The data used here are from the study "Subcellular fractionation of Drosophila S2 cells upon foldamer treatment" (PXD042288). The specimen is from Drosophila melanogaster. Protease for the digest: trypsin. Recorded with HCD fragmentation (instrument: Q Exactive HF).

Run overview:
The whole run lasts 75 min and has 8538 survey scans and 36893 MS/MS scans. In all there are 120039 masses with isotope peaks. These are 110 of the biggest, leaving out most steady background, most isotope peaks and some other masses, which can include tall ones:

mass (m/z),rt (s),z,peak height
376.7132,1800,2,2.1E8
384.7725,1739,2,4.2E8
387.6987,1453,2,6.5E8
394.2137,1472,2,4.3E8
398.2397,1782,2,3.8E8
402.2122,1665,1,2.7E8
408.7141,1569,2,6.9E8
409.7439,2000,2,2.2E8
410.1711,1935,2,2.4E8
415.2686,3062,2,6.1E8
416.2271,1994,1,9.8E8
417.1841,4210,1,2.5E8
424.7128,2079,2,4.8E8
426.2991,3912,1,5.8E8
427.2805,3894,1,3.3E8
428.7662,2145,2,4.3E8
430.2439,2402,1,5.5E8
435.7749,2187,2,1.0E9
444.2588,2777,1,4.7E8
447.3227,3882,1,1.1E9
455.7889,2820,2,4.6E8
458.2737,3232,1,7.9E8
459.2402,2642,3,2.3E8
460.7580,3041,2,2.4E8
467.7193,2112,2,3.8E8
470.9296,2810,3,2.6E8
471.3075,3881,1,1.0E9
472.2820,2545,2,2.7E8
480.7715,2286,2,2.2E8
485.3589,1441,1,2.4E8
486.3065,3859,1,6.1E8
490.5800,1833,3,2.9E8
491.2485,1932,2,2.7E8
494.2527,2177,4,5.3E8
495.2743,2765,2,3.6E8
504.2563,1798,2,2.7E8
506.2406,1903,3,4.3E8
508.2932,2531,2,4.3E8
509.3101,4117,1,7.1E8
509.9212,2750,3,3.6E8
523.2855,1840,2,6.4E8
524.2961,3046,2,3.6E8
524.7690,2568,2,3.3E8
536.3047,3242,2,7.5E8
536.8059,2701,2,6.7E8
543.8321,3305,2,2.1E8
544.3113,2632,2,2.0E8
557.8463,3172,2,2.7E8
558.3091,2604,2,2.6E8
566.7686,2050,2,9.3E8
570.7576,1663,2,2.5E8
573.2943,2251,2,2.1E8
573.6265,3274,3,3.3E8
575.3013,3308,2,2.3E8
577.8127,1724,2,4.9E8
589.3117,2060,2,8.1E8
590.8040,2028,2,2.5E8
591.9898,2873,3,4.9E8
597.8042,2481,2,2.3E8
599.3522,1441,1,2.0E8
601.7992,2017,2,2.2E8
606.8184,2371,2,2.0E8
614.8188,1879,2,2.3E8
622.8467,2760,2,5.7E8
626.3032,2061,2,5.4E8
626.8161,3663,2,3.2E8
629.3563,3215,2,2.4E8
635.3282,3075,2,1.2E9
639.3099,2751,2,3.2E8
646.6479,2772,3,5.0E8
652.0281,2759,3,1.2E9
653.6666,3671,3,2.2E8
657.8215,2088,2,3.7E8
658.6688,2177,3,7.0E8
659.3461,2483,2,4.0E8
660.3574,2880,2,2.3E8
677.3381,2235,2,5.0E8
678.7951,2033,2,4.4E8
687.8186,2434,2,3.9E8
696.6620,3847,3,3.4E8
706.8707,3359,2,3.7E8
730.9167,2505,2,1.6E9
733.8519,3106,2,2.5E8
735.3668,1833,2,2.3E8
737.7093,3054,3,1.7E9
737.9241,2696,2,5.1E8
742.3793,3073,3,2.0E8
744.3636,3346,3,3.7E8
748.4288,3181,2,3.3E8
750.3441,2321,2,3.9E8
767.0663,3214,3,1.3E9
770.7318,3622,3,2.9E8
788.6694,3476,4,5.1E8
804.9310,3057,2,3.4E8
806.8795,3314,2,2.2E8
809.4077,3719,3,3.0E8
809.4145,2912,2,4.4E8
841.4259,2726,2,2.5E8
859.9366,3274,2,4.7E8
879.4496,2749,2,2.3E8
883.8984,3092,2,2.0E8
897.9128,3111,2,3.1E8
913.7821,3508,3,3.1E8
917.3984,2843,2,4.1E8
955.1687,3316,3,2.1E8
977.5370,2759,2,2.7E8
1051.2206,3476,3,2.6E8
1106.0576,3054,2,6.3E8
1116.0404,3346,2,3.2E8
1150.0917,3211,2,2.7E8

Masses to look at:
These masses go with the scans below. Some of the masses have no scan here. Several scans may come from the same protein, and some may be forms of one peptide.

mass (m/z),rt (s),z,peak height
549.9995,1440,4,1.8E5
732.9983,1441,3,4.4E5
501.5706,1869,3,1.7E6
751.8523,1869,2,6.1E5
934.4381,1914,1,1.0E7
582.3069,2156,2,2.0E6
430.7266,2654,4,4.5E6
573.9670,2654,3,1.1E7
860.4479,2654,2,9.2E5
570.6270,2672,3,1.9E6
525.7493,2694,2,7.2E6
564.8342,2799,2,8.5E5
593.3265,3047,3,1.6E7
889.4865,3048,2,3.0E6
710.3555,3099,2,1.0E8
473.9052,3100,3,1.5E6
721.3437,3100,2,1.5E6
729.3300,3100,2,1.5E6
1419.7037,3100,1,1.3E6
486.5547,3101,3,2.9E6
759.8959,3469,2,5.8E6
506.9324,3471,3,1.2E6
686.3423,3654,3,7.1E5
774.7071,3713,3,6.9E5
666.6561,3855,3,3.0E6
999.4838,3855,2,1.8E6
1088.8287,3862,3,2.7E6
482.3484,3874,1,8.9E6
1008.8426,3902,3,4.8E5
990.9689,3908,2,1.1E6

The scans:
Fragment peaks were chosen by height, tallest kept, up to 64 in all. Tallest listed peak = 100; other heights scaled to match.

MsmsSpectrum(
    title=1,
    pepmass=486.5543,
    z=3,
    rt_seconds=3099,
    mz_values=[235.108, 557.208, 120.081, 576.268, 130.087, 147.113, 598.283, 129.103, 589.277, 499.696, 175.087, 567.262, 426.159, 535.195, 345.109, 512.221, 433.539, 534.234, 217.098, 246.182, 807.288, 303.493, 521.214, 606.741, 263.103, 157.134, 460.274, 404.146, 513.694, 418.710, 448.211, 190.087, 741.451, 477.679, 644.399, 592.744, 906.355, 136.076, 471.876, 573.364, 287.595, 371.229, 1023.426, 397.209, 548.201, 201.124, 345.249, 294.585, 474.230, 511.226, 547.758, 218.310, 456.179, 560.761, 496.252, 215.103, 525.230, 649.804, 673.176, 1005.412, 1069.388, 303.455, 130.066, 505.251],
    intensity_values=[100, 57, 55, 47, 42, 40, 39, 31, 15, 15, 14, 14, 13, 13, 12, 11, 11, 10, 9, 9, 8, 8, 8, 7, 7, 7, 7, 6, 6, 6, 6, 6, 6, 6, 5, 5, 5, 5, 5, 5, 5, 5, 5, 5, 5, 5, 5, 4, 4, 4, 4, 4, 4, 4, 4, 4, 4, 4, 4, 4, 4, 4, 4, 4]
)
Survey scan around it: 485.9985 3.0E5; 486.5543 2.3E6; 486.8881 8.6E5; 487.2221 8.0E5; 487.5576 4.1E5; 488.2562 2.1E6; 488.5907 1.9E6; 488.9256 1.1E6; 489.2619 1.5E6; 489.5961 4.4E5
Plausible peptides:
  DFGEETPALDVVK plus a calcium ion in place of two protons (+37.947 Da), site not determined (confidence 0.90)
Peak identities: a2 (235.108), immonium F (120.081), y1-NH3 (130.087), y1 (147.113), y11(2+) (598.283), y1-H2O (129.103), y11-H2O(2+) (589.277), y2 (246.182), b2 (263.103), y4 (460.274), y12(3+) (448.211), y7 (741.451), y6 (644.399), y5 (573.364), y7(2+) (371.229), PALD internal (397.209), y3 (345.249), y10-H2O(2+) (560.761), y9-H2O(2+) (496.252), DV internal (215.103), y9(2+) (505.251)

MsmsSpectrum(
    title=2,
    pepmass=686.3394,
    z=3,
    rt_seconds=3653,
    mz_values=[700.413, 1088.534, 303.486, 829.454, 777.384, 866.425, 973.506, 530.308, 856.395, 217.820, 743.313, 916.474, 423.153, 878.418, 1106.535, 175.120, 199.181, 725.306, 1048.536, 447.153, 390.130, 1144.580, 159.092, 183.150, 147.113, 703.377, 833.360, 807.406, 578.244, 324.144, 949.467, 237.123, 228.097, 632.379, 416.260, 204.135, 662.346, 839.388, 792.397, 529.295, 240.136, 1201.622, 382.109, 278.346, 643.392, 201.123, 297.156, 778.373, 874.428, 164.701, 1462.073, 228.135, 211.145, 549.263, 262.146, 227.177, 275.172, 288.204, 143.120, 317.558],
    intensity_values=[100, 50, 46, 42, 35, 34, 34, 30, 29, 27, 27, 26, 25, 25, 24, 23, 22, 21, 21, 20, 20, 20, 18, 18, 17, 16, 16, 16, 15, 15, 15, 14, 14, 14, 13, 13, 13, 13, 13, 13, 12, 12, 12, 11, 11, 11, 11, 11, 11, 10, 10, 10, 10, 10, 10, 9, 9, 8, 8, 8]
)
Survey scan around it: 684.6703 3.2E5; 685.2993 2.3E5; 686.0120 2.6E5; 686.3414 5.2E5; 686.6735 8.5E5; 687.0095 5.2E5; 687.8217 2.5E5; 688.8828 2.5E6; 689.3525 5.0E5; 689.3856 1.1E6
Plausible peptides:
  M[Oxidation]SM[Oxidation]LTFLLDGSEGLNQIR (confidence 0.99)
Peak identities: y6 (700.413), y10 (1088.534), y7 (829.454), y9 (973.506), y4 (530.308), b7 (856.395), b6 (743.313), y8 (916.474), y1 (175.120), b6-H2O (725.306), y3 (416.260), b7-CH4SO (792.397), y11 (1201.622), b3 (382.109), y5 (643.392), y2 (288.204)

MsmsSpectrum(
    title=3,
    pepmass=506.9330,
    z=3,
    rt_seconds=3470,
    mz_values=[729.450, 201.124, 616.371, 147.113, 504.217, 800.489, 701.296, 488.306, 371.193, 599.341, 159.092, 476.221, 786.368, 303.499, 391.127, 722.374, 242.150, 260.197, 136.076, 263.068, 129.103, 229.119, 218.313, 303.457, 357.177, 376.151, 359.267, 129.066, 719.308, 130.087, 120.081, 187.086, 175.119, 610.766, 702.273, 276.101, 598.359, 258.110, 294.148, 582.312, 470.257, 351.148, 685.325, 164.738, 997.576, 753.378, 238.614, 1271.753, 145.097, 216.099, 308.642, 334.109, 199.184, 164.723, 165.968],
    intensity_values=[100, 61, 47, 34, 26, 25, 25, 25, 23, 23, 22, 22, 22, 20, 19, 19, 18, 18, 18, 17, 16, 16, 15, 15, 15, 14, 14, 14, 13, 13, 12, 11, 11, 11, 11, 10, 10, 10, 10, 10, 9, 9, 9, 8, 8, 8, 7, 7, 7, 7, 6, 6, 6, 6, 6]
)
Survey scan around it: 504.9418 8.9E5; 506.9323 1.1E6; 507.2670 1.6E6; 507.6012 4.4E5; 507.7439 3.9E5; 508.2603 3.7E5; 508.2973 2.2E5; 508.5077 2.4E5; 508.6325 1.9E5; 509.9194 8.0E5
Plausible peptides:
  GAM[Oxidation]DINTALQEVLK (confidence 0.99)
Peak identities: y6 (729.450), DI-CO internal (201.124), y5 (616.371), y1 (147.113), b5 (504.217), y7 (800.489), b7-H2O (701.296), y4 (488.306), LQE internal (371.193), y5-NH3 (599.341), a5 (476.221), b4 (391.127), y13-H2O(2+) (722.374), LQ internal (242.150), y2 (260.197), M[Oxidation]D internal (263.068), y1-H2O (129.103), DI internal (229.119), QEV internal (357.177), M[Oxidation]DI internal (376.151), y3 (359.267), b2 (129.066), b7 (719.308), y1-NH3 (130.087), b7-NH3 (702.273), b3 (276.101), y5-H2O (598.359), QE internal (258.110), y9-H2O (997.576), NT internal (216.099), AM[Oxidation]D internal (334.109)

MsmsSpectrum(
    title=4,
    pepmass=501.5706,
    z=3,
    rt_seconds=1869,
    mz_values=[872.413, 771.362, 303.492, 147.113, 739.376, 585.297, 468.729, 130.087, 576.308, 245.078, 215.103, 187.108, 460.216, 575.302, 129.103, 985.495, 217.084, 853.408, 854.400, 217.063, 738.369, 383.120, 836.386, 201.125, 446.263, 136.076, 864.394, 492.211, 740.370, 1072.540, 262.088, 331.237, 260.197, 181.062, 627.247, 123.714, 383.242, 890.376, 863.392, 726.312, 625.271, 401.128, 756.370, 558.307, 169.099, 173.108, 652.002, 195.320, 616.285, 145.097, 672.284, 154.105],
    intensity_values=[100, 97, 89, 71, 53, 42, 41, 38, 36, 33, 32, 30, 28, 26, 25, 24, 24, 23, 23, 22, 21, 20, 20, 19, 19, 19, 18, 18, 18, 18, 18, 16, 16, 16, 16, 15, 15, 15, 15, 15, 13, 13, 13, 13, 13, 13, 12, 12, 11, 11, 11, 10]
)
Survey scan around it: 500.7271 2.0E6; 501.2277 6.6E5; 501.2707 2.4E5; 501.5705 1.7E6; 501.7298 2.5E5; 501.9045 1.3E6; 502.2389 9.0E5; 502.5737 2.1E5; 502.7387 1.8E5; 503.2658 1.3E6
Plausible peptides:
  VDESSLTGESDHVK (confidence 0.99)
Peak identities: y8 (872.413), y7 (771.362), y1 (147.113), y5 (585.297), y1-NH3 (130.087), b2 (215.103), a2 (187.108), y1-H2O (129.103), y9 (985.495), y8-H2O (854.400), y10 (1072.540), y3 (383.242)
Probable co-eluting peptide: M[Oxidation]NYEDAIK, charge 2, m/z 500.23; its peaks: y2 (260.197), b2 (262.088), y3 (331.237), y4 (446.263), y5 (575.302), y6 (738.369)

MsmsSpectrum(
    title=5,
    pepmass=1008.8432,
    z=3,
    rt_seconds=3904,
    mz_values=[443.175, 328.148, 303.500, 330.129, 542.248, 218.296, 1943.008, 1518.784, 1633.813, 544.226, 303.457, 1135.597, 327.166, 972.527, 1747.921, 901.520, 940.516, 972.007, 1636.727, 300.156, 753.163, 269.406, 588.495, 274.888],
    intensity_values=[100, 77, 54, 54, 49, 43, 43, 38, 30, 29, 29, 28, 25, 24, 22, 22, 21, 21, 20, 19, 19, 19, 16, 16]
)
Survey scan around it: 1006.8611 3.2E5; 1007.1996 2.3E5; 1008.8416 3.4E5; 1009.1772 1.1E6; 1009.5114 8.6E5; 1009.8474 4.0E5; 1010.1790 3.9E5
Plausible peptides:
  [Acetyl]-ADVDVDVPSAAPVLDGAM[Oxidation]DINTALQEVLK (confidence 0.90)
Peak identities: b4 (443.175), b3 (328.148), DVD internal (330.129), b5 (542.248), y18 (1943.008), y14 (1518.784), y15 (1633.813), PSAA internal (327.166), y8 (901.520), y18(2+) (972.007), a3 (300.156)

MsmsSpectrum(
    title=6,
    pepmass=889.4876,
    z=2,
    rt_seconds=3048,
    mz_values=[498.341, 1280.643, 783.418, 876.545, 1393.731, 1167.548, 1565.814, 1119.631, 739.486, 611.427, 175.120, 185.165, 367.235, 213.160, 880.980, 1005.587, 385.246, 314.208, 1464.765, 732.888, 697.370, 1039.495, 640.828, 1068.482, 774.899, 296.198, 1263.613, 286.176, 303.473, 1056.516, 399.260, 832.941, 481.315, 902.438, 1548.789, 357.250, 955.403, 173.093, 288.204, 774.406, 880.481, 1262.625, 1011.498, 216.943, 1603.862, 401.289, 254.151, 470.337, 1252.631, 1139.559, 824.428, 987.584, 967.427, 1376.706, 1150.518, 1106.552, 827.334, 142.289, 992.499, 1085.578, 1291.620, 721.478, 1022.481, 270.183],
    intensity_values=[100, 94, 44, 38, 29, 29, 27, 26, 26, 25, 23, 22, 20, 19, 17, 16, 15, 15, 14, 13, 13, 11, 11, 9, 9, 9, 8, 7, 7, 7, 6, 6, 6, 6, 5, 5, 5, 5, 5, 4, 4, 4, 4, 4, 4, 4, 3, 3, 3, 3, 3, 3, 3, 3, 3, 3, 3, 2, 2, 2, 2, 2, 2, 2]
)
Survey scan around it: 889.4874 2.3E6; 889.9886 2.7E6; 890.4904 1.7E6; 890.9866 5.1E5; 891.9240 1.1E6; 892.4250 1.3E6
Plausible peptides:
  LVTALC[+58.0055]NEHQIPLIR (confidence 0.90)
Peak identities: y4 (498.341), b11 (1280.643), y13(2+) (783.418), y7 (876.545), y11 (1393.731), b10 (1167.548), y13 (1565.814), y9 (1119.631), y6 (739.486), y5 (611.427), y1 (175.120), a2 (185.165), b4-H2O (367.235), b2 (213.160), parent-NH3(2+) (880.980), y8 (1005.587), b4 (385.246), b3 (314.208), y12 (1464.765), y12(2+) (732.888), y11(2+) (697.370), b9 (1039.495), b11(2+) (640.828), y13-NH3(2+) (774.899), b3-H2O (296.198), b11-NH3 (1263.613), TAL internal (286.176), y14(2+) (832.941), y4-NH3 (481.315), b8 (902.438), y13-NH3 (1548.789), a4 (357.250), TA internal (173.093), y2 (288.204), y13-H2O(2+) (774.406), parent-H2O(2+) (880.481), b11-H2O (1262.625), a9 (1011.498), b14 (1603.862), y3 (401.289), a10 (1139.559), y14-NH3(2+) (824.428), y8-H2O (987.584), y11-NH3 (1376.706), b10-NH3 (1150.518)

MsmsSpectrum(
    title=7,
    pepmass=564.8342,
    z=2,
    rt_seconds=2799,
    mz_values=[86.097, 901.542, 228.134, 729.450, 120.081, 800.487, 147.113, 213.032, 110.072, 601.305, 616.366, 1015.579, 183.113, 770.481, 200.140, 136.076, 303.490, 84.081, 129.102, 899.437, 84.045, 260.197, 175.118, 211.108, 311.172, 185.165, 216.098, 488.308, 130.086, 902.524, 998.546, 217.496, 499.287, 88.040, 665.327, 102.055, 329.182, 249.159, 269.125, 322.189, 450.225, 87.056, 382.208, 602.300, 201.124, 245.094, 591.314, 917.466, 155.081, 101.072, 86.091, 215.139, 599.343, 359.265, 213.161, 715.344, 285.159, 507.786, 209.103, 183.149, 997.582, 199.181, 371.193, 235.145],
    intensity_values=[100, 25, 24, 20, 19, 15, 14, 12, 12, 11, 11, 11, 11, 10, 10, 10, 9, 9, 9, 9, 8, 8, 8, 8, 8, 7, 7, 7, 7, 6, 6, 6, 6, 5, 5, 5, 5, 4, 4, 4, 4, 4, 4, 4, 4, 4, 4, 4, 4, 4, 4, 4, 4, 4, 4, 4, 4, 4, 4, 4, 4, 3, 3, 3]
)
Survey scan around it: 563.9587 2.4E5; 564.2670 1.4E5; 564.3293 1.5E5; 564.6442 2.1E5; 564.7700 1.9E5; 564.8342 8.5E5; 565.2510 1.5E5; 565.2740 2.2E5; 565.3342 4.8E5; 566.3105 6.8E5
Relative to scan 3, the neutral mass is about 390.12 Da lighter. The peaks in common include scan 3's y1, y2, y3, y4, y5, y6 and y7. Moved by the same mass: scan 3's b7 to 329.182 (b3 here).
Plausible peptides:
  INTALQEVLK (confidence 0.99)
Peak identities: immonium L/I (86.097), y8 (901.542), b2 (228.134), y6 (729.450), y7 (800.487), y1 (147.113), y5 (616.366), y9 (1015.579), a2 (200.140), immonium K-NH3 (84.081), y1-H2O (129.102), immonium E-H2O (84.045), y2 (260.197), b2-NH3 (211.108), b3-H2O (311.172), VL-CO internal (185.165), NT internal (216.098), y4 (488.308), y1-NH3 (130.086), y9-NH3 (998.546), y9-H2O(2+) (499.287), immonium E (102.055), b3 (329.182), immonium N (87.056), b4-H2O (382.208), immonium Q (101.072), y5-NH3 (599.343), y3 (359.265), VL internal (213.161), LQE internal (371.193)

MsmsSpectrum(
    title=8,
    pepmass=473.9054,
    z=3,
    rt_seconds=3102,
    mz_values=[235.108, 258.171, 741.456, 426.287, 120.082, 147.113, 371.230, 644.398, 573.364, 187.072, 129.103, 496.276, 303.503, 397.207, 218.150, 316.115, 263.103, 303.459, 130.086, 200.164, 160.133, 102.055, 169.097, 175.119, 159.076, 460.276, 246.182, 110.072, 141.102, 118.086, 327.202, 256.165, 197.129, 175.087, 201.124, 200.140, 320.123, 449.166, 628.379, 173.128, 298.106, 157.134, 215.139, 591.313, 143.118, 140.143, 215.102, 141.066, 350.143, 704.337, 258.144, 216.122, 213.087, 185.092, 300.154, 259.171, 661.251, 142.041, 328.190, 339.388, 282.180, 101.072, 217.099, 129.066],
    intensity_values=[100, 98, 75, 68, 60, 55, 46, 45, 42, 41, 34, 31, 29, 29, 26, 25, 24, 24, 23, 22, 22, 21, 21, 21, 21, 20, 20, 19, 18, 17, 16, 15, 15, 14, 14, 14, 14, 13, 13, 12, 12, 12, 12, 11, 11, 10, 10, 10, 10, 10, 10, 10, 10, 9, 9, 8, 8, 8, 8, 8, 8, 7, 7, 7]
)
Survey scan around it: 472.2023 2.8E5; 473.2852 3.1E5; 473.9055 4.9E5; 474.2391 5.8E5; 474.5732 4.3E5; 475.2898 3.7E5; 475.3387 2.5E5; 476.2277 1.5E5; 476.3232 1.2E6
Against scan 1, this peptide measures about 37.95 Da lighter. The peaks in common include scan 1's b2, y1, y2, y4, y5, y6, y7 and y7(2+).
Plausible peptides:
  DFGEETPALDVVK (confidence 0.99)
Peak identities: a2 (235.108), y7 (741.456), immonium F (120.082), y1 (147.113), y7(2+) (371.230), y6 (644.398), y5 (573.364), y1-H2O (129.103), PALDV internal (496.276), PALD internal (397.207), GEE internal (316.115), b2 (263.103), y1-NH3 (130.086), immonium E (102.055), y4 (460.276), y2 (246.182), b3 (320.123), b4 (449.166), y3(2+) (173.128), GEE-H2O internal (298.106), ALD internal (300.154), b6-H2O (661.251), LDV internal (328.190), PAL internal (282.180)

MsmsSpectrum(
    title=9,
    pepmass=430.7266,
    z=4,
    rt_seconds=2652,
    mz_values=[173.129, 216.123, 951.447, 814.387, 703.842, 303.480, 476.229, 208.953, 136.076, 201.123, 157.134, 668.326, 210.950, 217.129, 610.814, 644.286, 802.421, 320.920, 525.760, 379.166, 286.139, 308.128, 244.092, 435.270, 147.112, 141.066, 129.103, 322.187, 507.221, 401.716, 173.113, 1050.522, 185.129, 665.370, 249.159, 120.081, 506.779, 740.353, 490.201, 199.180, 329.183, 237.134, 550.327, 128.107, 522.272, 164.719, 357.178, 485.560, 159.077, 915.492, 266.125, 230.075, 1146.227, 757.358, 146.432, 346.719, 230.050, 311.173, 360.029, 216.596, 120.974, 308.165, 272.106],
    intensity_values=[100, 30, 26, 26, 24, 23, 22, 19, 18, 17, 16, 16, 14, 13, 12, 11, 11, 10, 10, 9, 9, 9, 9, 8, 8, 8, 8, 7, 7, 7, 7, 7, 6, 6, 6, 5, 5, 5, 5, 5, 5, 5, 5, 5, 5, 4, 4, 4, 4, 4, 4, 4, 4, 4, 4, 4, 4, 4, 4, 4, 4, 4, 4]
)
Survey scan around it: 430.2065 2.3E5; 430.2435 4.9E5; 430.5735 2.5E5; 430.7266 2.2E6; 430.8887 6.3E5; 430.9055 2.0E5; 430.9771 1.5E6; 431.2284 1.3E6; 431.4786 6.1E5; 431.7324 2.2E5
Plausible peptides:
  SLIADGLVHGIHQAC[+58.0055]K (confidence 0.90)
Peak identities: a2 (173.129), y8 (951.447), y7 (814.387), y13(2+) (703.842), y8(2+) (476.229), b2 (201.123), IA-CO internal (157.134), y12(2+) (668.326), y11(2+) (610.814), y5 (644.286), y9(2+) (525.760), y3 (379.166), DGL internal (286.139), y2 (308.128), ADG internal (244.092), y1 (147.112), y1-H2O (129.103), y4 (507.221), y9 (1050.522), IA internal (185.129), y6-NH3 (740.353), y4-NH3 (490.201), VH internal (237.134), IADG internal (357.178), HQ internal (266.125), y6 (757.358)

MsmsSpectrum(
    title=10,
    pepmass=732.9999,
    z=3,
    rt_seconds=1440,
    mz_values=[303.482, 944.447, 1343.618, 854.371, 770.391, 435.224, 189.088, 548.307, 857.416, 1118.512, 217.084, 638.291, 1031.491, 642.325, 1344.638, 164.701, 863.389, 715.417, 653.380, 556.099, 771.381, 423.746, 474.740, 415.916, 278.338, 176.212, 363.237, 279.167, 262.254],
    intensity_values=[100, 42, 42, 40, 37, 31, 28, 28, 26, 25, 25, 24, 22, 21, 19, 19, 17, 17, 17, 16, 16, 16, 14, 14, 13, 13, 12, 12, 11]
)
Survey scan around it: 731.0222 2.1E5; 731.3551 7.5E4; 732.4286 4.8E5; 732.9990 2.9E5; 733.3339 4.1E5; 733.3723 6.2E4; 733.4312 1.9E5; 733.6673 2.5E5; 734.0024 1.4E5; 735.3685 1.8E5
Plausible peptides:
  SESEGNHLPQSSSSGAAETGHK (confidence 0.90)
Peak identities: y10 (944.447), y14 (1343.618), b8 (854.371), y8 (770.391), a2 (189.088), y9 (857.416), y12 (1118.512), b2 (217.084), y11 (1031.491), y6 (642.325)

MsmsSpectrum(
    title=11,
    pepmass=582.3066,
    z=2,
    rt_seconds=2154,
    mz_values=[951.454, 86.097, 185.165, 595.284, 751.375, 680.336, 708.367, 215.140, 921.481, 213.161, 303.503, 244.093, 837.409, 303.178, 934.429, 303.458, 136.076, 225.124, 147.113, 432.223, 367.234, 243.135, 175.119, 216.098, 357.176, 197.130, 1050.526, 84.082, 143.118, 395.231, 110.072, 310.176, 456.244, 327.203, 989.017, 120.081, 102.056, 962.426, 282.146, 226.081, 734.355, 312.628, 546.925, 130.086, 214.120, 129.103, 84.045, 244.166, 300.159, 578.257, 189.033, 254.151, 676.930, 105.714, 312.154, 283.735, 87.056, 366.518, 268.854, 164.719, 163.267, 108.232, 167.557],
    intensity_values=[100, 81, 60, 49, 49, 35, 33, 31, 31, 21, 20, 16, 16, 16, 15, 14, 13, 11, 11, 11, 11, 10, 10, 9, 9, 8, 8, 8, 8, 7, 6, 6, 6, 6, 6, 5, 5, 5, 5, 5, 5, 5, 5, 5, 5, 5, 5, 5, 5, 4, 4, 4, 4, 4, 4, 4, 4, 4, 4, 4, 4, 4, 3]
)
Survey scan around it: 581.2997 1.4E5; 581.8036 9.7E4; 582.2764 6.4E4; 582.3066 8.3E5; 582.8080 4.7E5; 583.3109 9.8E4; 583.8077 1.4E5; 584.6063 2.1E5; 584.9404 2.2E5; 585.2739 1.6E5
Plausible peptides:
  LVNEIYEQR (confidence 0.99)
Peak identities: y7 (951.454), immonium L/I (86.097), a2 (185.165), y4 (595.284), y5 (708.367), EI-CO internal (215.140), b2 (213.161), NE internal (244.093), y6 (837.409), y2 (303.178), y7-NH3 (934.429), immonium Y (136.076), EI-H2O internal (225.124), y3 (432.223), EI internal (243.135), y1 (175.119), NE-CO internal (216.098), NEI internal (357.176), y8 (1050.526), b3-NH3 (310.176), b4 (456.244), b3 (327.203), immonium E (102.056), NE-H2O internal (226.081), VN internal (214.120), immonium E-H2O (84.045), y4-NH3 (578.257), immonium N (87.056)

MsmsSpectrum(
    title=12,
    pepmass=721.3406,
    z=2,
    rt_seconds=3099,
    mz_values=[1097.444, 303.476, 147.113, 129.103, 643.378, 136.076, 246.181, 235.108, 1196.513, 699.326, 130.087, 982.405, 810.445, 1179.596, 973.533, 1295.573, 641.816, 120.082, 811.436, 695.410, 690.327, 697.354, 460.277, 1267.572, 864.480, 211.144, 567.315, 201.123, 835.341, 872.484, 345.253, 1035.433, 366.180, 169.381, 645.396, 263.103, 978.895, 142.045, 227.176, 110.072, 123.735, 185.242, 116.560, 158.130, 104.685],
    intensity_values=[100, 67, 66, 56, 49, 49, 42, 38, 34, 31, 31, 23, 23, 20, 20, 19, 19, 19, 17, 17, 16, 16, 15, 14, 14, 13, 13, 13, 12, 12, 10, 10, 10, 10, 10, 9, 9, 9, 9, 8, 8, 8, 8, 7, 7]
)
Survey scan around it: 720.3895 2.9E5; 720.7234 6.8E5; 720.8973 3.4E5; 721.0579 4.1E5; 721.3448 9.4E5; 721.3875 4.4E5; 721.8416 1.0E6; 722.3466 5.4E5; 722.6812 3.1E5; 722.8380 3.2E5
Plausible peptides: none found

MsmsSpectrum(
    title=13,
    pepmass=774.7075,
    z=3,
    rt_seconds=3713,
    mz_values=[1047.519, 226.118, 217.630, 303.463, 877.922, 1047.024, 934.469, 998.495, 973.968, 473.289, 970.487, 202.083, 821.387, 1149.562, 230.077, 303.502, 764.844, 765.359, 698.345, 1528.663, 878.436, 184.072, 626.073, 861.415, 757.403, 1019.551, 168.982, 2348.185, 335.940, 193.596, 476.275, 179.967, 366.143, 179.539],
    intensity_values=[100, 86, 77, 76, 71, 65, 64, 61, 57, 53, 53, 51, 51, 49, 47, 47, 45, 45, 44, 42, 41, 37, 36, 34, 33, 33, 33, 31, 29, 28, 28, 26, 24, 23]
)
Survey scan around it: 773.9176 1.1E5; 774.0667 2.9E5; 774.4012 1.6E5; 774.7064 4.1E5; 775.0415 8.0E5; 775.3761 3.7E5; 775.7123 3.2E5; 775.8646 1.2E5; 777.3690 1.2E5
Plausible peptides: unassigned

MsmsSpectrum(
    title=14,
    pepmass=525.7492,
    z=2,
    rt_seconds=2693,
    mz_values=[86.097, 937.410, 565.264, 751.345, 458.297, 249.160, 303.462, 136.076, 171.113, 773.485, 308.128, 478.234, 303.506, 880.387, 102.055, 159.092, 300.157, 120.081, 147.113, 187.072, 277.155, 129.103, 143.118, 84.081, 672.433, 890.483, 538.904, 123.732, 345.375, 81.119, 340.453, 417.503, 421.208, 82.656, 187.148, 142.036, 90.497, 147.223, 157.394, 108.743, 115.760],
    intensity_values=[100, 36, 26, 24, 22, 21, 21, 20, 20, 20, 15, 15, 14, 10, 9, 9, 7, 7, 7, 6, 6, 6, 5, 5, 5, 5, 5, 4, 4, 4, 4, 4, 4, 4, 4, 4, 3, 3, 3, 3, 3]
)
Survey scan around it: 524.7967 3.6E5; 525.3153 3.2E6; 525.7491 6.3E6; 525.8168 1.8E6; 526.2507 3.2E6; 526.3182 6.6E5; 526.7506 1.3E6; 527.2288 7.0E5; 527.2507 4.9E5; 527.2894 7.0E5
Plausible peptides:
  LGEWSGLC[+58.0055]K (confidence 0.90)
Peak identities: immonium L/I (86.097), y8 (937.410), y5 (565.264), y6 (751.345), b2 (171.113), y2 (308.128), y4 (478.234), y7 (880.387), immonium E (102.055), immonium W (159.092), b3 (300.157), y1 (147.113), GE internal (187.072), y1-H2O (129.103), a2 (143.118), immonium K-NH3 (84.081), y3 (421.208)

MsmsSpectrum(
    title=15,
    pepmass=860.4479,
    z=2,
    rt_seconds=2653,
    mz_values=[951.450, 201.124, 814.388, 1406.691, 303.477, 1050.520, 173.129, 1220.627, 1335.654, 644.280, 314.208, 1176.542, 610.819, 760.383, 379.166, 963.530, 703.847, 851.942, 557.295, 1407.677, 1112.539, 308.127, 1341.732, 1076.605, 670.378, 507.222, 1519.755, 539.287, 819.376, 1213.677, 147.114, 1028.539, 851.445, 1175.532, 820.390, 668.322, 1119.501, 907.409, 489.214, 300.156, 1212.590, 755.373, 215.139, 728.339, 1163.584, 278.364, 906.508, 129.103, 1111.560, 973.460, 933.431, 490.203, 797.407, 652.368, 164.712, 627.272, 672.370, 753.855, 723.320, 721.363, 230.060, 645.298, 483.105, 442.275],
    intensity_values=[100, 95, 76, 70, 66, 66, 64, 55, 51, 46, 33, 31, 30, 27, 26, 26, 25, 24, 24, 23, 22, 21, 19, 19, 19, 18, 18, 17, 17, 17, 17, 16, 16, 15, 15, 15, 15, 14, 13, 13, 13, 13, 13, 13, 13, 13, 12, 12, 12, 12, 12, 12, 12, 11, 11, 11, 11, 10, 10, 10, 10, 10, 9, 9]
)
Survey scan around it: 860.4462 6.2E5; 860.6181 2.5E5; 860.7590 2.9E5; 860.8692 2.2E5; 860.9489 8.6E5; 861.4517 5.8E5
The same neutral mass as scan 9, in a different charge state and at about the same time. The peaks in common include scan 9's y4, y5, y7, y8, y9, y11(2+), y12(2+) and y13(2+).
Plausible peptides:
  SLIADGLVHGIHQAC[+58.0055]K (confidence 0.90)
Peak identities: y8 (951.450), b2 (201.124), y7 (814.388), y13 (1406.691), y9 (1050.520), a2 (173.129), y11 (1220.627), y12 (1335.654), y5 (644.280), b3 (314.208), y11(2+) (610.819), y14(2+) (760.383), y3 (379.166), b10 (963.530), y13(2+) (703.847), parent-NH3(2+) (851.942), b6 (557.295), y2 (308.127), b13 (1341.732), b11 (1076.605), b7 (670.378), y4 (507.222), y14 (1519.755), b6-H2O (539.287), b12 (1213.677), y1 (147.114), parent-H2O(2+) (851.445), y12(2+) (668.322), y4-H2O (489.214), IAD internal (300.156), b9 (906.508), y1-H2O (129.103), y4-NH3 (490.203), b7-H2O (652.368)

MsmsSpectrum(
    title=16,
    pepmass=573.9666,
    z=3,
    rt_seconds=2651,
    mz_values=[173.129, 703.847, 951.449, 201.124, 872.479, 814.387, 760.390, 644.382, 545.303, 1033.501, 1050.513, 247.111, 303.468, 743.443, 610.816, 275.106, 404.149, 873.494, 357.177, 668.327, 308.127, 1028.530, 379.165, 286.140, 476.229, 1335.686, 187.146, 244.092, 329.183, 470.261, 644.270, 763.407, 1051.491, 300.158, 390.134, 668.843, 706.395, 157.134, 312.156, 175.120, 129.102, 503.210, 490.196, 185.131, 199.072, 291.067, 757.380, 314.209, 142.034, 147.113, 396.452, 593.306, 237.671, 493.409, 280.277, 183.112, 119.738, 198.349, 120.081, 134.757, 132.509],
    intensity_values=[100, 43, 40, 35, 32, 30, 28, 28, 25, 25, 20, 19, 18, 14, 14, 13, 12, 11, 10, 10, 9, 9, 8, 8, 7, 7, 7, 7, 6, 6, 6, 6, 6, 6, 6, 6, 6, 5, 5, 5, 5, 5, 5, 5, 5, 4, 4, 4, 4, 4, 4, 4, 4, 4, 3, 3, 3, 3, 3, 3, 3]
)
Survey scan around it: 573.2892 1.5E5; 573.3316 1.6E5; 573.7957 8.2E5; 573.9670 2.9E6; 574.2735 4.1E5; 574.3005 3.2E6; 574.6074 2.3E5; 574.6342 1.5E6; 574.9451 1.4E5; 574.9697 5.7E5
The same neutral mass as scan 9, at another charge and at about the same time. Recurring here: that scan's y3, y7, y8, y8(2+), y9, y11(2+), y12(2+) and y13(2+).
Plausible peptides:
  SLIADGLVHGIHQAC[+58.0055]K (confidence 0.90)
Peak identities: a2 (173.129), y13(2+) (703.847), y8 (951.449), b2 (201.124), y7 (814.387), y14(2+) (760.390), y9-NH3 (1033.501), y9 (1050.513), y11(2+) (610.816), IADG internal (357.177), y12(2+) (668.327), y2 (308.127), y3 (379.165), DGL internal (286.140), y8(2+) (476.229), ADG internal (244.092), IAD internal (300.158), IA-CO internal (157.134), y1-H2O (129.102), y4-NH3 (490.196), IA internal (185.131), b3 (314.209), y1 (147.113), b2-H2O (183.112)

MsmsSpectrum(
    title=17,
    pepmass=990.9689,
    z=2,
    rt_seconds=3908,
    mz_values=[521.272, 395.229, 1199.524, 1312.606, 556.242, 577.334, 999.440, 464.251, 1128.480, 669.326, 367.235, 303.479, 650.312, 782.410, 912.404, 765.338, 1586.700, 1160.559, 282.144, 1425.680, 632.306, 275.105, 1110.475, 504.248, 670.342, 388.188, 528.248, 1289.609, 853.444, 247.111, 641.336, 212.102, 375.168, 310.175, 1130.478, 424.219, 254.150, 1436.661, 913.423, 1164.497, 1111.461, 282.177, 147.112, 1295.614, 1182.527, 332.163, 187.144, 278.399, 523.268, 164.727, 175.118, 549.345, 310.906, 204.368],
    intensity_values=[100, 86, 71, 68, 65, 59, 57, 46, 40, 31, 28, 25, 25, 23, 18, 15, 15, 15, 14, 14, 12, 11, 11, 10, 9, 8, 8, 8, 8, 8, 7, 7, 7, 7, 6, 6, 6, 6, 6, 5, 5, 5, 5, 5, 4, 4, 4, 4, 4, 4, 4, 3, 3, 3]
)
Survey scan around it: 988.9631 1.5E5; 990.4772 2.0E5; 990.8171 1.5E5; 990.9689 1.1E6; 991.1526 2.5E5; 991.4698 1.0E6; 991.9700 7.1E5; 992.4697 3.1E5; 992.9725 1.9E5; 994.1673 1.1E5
Plausible peptides:
  [-17.0265]-QAVLC[+58.0055]ILAESFDEPNYK (confidence 0.90)
Peak identities: y4 (521.272), b4 (395.229), y10 (1199.524), y11 (1312.606), b5 (556.242), y8 (999.440), y9 (1128.480), b6 (669.326), a4 (367.235), y5 (650.312), b7 (782.410), y7 (912.404), y6 (765.338), y13 (1586.700), b3 (282.144), y12 (1425.680), y5-H2O (632.306), LC[+58.0055] internal (275.105), y9-H2O (1110.475), y4-NH3 (504.248), LC[+58.0055]I internal (388.188), a5 (528.248), b8 (853.444), LC[+58.0055]-CO internal (247.111), PN internal (212.102), PNY internal (375.168), y2 (310.175), y3 (424.219), a3 (254.150), y9-NH3 (1111.461), y1 (147.112)

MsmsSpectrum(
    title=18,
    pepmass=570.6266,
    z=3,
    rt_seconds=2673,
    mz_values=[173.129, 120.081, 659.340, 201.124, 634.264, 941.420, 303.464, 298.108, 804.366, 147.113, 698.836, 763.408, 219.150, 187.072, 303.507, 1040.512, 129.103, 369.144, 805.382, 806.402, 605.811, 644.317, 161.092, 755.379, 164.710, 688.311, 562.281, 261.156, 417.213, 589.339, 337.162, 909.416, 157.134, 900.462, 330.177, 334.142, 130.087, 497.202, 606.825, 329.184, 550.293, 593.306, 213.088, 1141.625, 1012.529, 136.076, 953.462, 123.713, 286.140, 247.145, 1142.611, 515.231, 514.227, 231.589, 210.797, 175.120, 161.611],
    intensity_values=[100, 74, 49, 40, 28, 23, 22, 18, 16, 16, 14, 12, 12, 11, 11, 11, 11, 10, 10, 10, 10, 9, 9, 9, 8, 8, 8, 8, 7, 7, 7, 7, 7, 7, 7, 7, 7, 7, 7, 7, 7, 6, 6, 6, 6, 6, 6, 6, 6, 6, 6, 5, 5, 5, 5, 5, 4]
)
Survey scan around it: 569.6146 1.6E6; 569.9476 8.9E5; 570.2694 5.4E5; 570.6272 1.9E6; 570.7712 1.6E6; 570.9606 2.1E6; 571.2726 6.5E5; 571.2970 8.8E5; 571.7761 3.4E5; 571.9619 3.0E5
Plausible peptides:
  SLIADGLVHGIHQAC[+47.9847]K (confidence 0.40)
Peak identities: a2 (173.129), b2 (201.124), y5 (634.264), y8 (941.420), y2 (298.108), y7 (804.366), y1 (147.113), y13(2+) (698.836), AD internal (187.072), y9 (1040.512), y1-H2O (129.103), y3 (369.144), y11(2+) (605.811), y14(2+) (755.379), HQA internal (337.162), y1-NH3 (130.087), y4 (497.202), DGL internal (286.140)

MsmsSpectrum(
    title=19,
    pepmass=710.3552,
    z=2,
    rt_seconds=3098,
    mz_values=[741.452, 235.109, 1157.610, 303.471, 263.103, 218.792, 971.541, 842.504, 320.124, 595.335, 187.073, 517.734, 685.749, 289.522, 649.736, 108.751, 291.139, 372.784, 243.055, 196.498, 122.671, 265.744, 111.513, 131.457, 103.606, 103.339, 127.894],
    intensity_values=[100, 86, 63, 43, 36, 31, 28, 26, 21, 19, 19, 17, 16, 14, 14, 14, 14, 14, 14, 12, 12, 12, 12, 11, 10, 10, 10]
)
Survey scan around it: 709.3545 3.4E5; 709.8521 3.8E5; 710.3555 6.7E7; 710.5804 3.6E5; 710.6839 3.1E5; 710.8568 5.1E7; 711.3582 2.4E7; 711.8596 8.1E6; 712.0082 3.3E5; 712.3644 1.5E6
The same neutral mass as scan 8, at another charge and at about the same time. The peaks in common include scan 8's b2, b3 and y7.
Plausible peptides:
  DFGEETPALDVVK (confidence 0.90)
Peak identities: y7 (741.452), a2 (235.109), y11 (1157.610), b2 (263.103), y9 (971.541), y8 (842.504), b3 (320.124), GE internal (187.073)

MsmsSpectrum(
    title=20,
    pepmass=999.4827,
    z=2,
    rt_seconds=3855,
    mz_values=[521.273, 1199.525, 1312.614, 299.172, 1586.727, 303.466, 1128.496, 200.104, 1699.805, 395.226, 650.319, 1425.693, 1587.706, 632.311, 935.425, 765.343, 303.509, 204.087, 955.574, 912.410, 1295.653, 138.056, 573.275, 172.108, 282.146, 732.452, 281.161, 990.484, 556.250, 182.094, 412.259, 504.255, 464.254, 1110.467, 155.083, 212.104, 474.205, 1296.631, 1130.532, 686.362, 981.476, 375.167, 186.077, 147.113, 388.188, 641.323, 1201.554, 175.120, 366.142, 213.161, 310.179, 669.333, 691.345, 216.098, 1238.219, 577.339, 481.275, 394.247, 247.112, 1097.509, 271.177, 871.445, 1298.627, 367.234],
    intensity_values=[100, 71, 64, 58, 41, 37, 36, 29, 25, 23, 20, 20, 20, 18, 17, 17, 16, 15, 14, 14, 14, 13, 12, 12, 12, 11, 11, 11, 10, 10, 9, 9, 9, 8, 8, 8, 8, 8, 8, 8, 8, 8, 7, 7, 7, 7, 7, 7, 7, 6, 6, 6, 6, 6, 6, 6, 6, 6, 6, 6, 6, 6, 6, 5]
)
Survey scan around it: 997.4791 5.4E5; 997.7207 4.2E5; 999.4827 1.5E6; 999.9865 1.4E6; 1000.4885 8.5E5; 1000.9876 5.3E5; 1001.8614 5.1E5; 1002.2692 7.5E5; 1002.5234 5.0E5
Relative to scan 17, this peptide measures about 17.03 Da heavier. Recurring here: that scan's y5, y6, y7, y9, y10, y11, y12 and y13. Shifted by that mass: that scan's b3 to 299.172, b4 to 412.259, b5 to 573.275, b6 to 686.362.
Plausible peptides:
  QAVLC[+58.0055]ILAESFDEPNYK (confidence 0.90)
Peak identities: y4 (521.273), y10 (1199.525), y11 (1312.614), b3 (299.172), y13 (1586.727), y9 (1128.496), b2 (200.104), y14 (1699.805), b4-NH3 (395.226), y5 (650.319), y12 (1425.693), y5-H2O (632.311), y6 (765.343), y7 (912.410), b5 (573.275), a2 (172.108), b3-NH3 (282.146), b3-H2O (281.161), parent-H2O(2+) (990.484), b5-NH3 (556.250), b2-H2O (182.094), b4 (412.259), y4-NH3 (504.255), y9-H2O (1110.467), PN internal (212.104), b6 (686.362), PNY internal (375.167), y1 (147.113), VL internal (213.161), y2 (310.179), b6-NH3 (669.333), b4-H2O (394.247), a3 (271.177)

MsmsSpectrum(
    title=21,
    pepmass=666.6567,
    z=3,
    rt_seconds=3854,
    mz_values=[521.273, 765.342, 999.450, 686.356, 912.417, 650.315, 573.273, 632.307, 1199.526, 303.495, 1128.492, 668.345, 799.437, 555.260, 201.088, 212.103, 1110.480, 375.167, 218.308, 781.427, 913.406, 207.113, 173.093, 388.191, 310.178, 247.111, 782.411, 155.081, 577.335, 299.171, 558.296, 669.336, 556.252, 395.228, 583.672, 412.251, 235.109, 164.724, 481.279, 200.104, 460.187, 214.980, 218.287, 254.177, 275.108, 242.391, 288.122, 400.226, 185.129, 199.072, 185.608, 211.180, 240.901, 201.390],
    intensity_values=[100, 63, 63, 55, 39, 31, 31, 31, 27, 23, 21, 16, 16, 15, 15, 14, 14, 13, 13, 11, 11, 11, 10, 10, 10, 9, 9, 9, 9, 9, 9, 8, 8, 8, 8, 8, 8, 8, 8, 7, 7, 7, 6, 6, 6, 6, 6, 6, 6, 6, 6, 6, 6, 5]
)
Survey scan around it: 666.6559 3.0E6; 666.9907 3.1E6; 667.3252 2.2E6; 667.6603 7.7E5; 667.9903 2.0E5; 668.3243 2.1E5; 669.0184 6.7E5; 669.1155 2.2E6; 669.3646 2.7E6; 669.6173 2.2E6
Same neutral mass as scan 20, at another charge and at about the same time. Recurring here: scan 20's b6, y2, y4, y5, y6, y7, y9 and y10.
Plausible peptides:
  QAVLC[+58.0055]ILAESFDEPNYK (confidence 0.90)
Peak identities: y4 (521.273), y6 (765.342), y8 (999.450), b6 (686.356), y7 (912.417), y5 (650.315), b5 (573.273), y5-H2O (632.307), y10 (1199.526), y9 (1128.492), b6-H2O (668.345), b7 (799.437), b5-H2O (555.260), AE internal (201.088), PN internal (212.103), y9-H2O (1110.480), PNY internal (375.167), b7-H2O (781.427), SF-CO internal (207.113), AE-CO internal (173.093), LC[+58.0055]I internal (388.191), y2 (310.178), LC[+58.0055]-CO internal (247.111), b7-NH3 (782.411), b3 (299.171), b6-NH3 (669.336), b5-NH3 (556.252), b4-NH3 (395.228), b4 (412.251), SF internal (235.109), b2 (200.104), LC[+58.0055] internal (275.108), AES internal (288.122), LA internal (185.129)

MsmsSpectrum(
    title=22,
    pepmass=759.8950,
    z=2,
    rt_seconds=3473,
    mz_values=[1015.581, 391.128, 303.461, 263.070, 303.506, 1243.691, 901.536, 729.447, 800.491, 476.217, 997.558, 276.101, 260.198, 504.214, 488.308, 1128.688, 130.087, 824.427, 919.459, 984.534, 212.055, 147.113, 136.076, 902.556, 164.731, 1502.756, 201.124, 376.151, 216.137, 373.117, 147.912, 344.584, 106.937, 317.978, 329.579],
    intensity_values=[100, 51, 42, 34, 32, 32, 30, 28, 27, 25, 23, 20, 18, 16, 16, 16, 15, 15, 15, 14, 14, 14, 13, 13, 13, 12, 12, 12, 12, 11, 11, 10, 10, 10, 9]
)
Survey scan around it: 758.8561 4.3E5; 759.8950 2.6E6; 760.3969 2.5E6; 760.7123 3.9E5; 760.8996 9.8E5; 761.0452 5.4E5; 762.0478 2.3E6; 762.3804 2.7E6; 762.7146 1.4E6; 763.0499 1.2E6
The same neutral mass as scan 3, at another charge and at about the same time. The peaks in common include scan 3's b3, b4, b5, y1, y2, y4, y6 and y7.
Plausible peptides:
  GAM[Oxidation]DINTALQEVLK (confidence 0.99)
Peak identities: y9 (1015.581), b4 (391.128), M[Oxidation]D internal (263.070), y11 (1243.691), y8 (901.536), y6 (729.447), y7 (800.491), a5 (476.217), b3 (276.101), y2 (260.198), b5 (504.214), y4 (488.308), y1-NH3 (130.087), y1 (147.113), b4-H2O (373.117)

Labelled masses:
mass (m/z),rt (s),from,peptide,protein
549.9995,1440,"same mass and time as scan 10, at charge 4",SESEGNHLPQSSSSGAAETGHK,PMCA
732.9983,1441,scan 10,SESEGNHLPQSSSSGAAETGHK,PMCA
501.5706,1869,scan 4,VDESSLTGESDHVK,PMCA
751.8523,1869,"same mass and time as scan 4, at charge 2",VDESSLTGESDHVK,PMCA
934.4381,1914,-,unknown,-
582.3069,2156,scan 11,LVNEIYEQR,5'-deoxynucleotidase HDDC2 (Q9VMB3)
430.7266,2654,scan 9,SLIADGLVHGIHQAC[+58.0055]K,RpS12
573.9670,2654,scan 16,SLIADGLVHGIHQAC[+58.0055]K,RpS12
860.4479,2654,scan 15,SLIADGLVHGIHQAC[+58.0055]K,RpS12
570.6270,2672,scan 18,SLIADGLVHGIHQAC[+47.9847]K (only a guess),"RpS12, if the peptide is right"
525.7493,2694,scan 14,LGEWSGLC[+58.0055]K,RpS12
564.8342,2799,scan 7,INTALQEVLK,RpS12
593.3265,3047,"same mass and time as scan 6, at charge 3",LVTALC[+58.0055]NEHQIPLIR,RpS12
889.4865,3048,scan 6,LVTALC[+58.0055]NEHQIPLIR,RpS12
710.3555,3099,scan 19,DFGEETPALDVVK,RpS12
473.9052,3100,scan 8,DFGEETPALDVVK,RpS12
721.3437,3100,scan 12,unknown,-
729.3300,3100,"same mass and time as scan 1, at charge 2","DFGEETPALDVVK, carrying a calcium ion in place of two protons (+37.947 Da) at an undetermined site",RpS12
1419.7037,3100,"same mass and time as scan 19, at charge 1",DFGEETPALDVVK,RpS12
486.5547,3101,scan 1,DFGEETPALDVVK + a calcium ion in place of two protons (+37.947 Da) (site open),RpS12
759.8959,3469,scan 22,GAM[Oxidation]DINTALQEVLK,RpS12
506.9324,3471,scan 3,GAM[Oxidation]DINTALQEVLK,RpS12
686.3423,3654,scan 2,M[Oxidation]SM[Oxidation]LTFLLDGSEGLNQIR,5'-deoxynucleotidase HDDC2 (Q9VMB3)
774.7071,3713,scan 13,unknown,-
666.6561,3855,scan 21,QAVLC[+58.0055]ILAESFDEPNYK,RpS12
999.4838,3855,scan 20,QAVLC[+58.0055]ILAESFDEPNYK,RpS12
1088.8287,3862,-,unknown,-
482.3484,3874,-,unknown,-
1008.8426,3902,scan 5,[Acetyl]-ADVDVDVPSAAPVLDGAM[Oxidation]DINTALQEVLK,RpS12
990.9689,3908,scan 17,[-17.0265]-QAVLC[+58.0055]ILAESFDEPNYK,RpS12

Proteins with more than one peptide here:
- Scans 1, 3, 5, 6, 7, 8, 9, 14, 15, 16, 17, 19, 20, 21 and 22: 8 peptides of Small ribosomal subunit protein eS12 (RpS12, P80455). These scans cover residues 2-30, 32-47, 53-69, 71-85, 92-100 and 120-132 of its 139 residues. Scan 18 may belong here too.
- Scans 2 and 11: 2 peptides of 5'-deoxynucleotidase HDDC2 (BcDNA:LD22339, Q9VMB3). These scans cover residues 216-233 and 346-354 of its 388 residues.
- Scans 4 and 10: 2 peptides of Calcium-transporting ATPase (PMCA, Q59DP9). These scans cover residues 214-227 and 323-344 of its 1255 residues.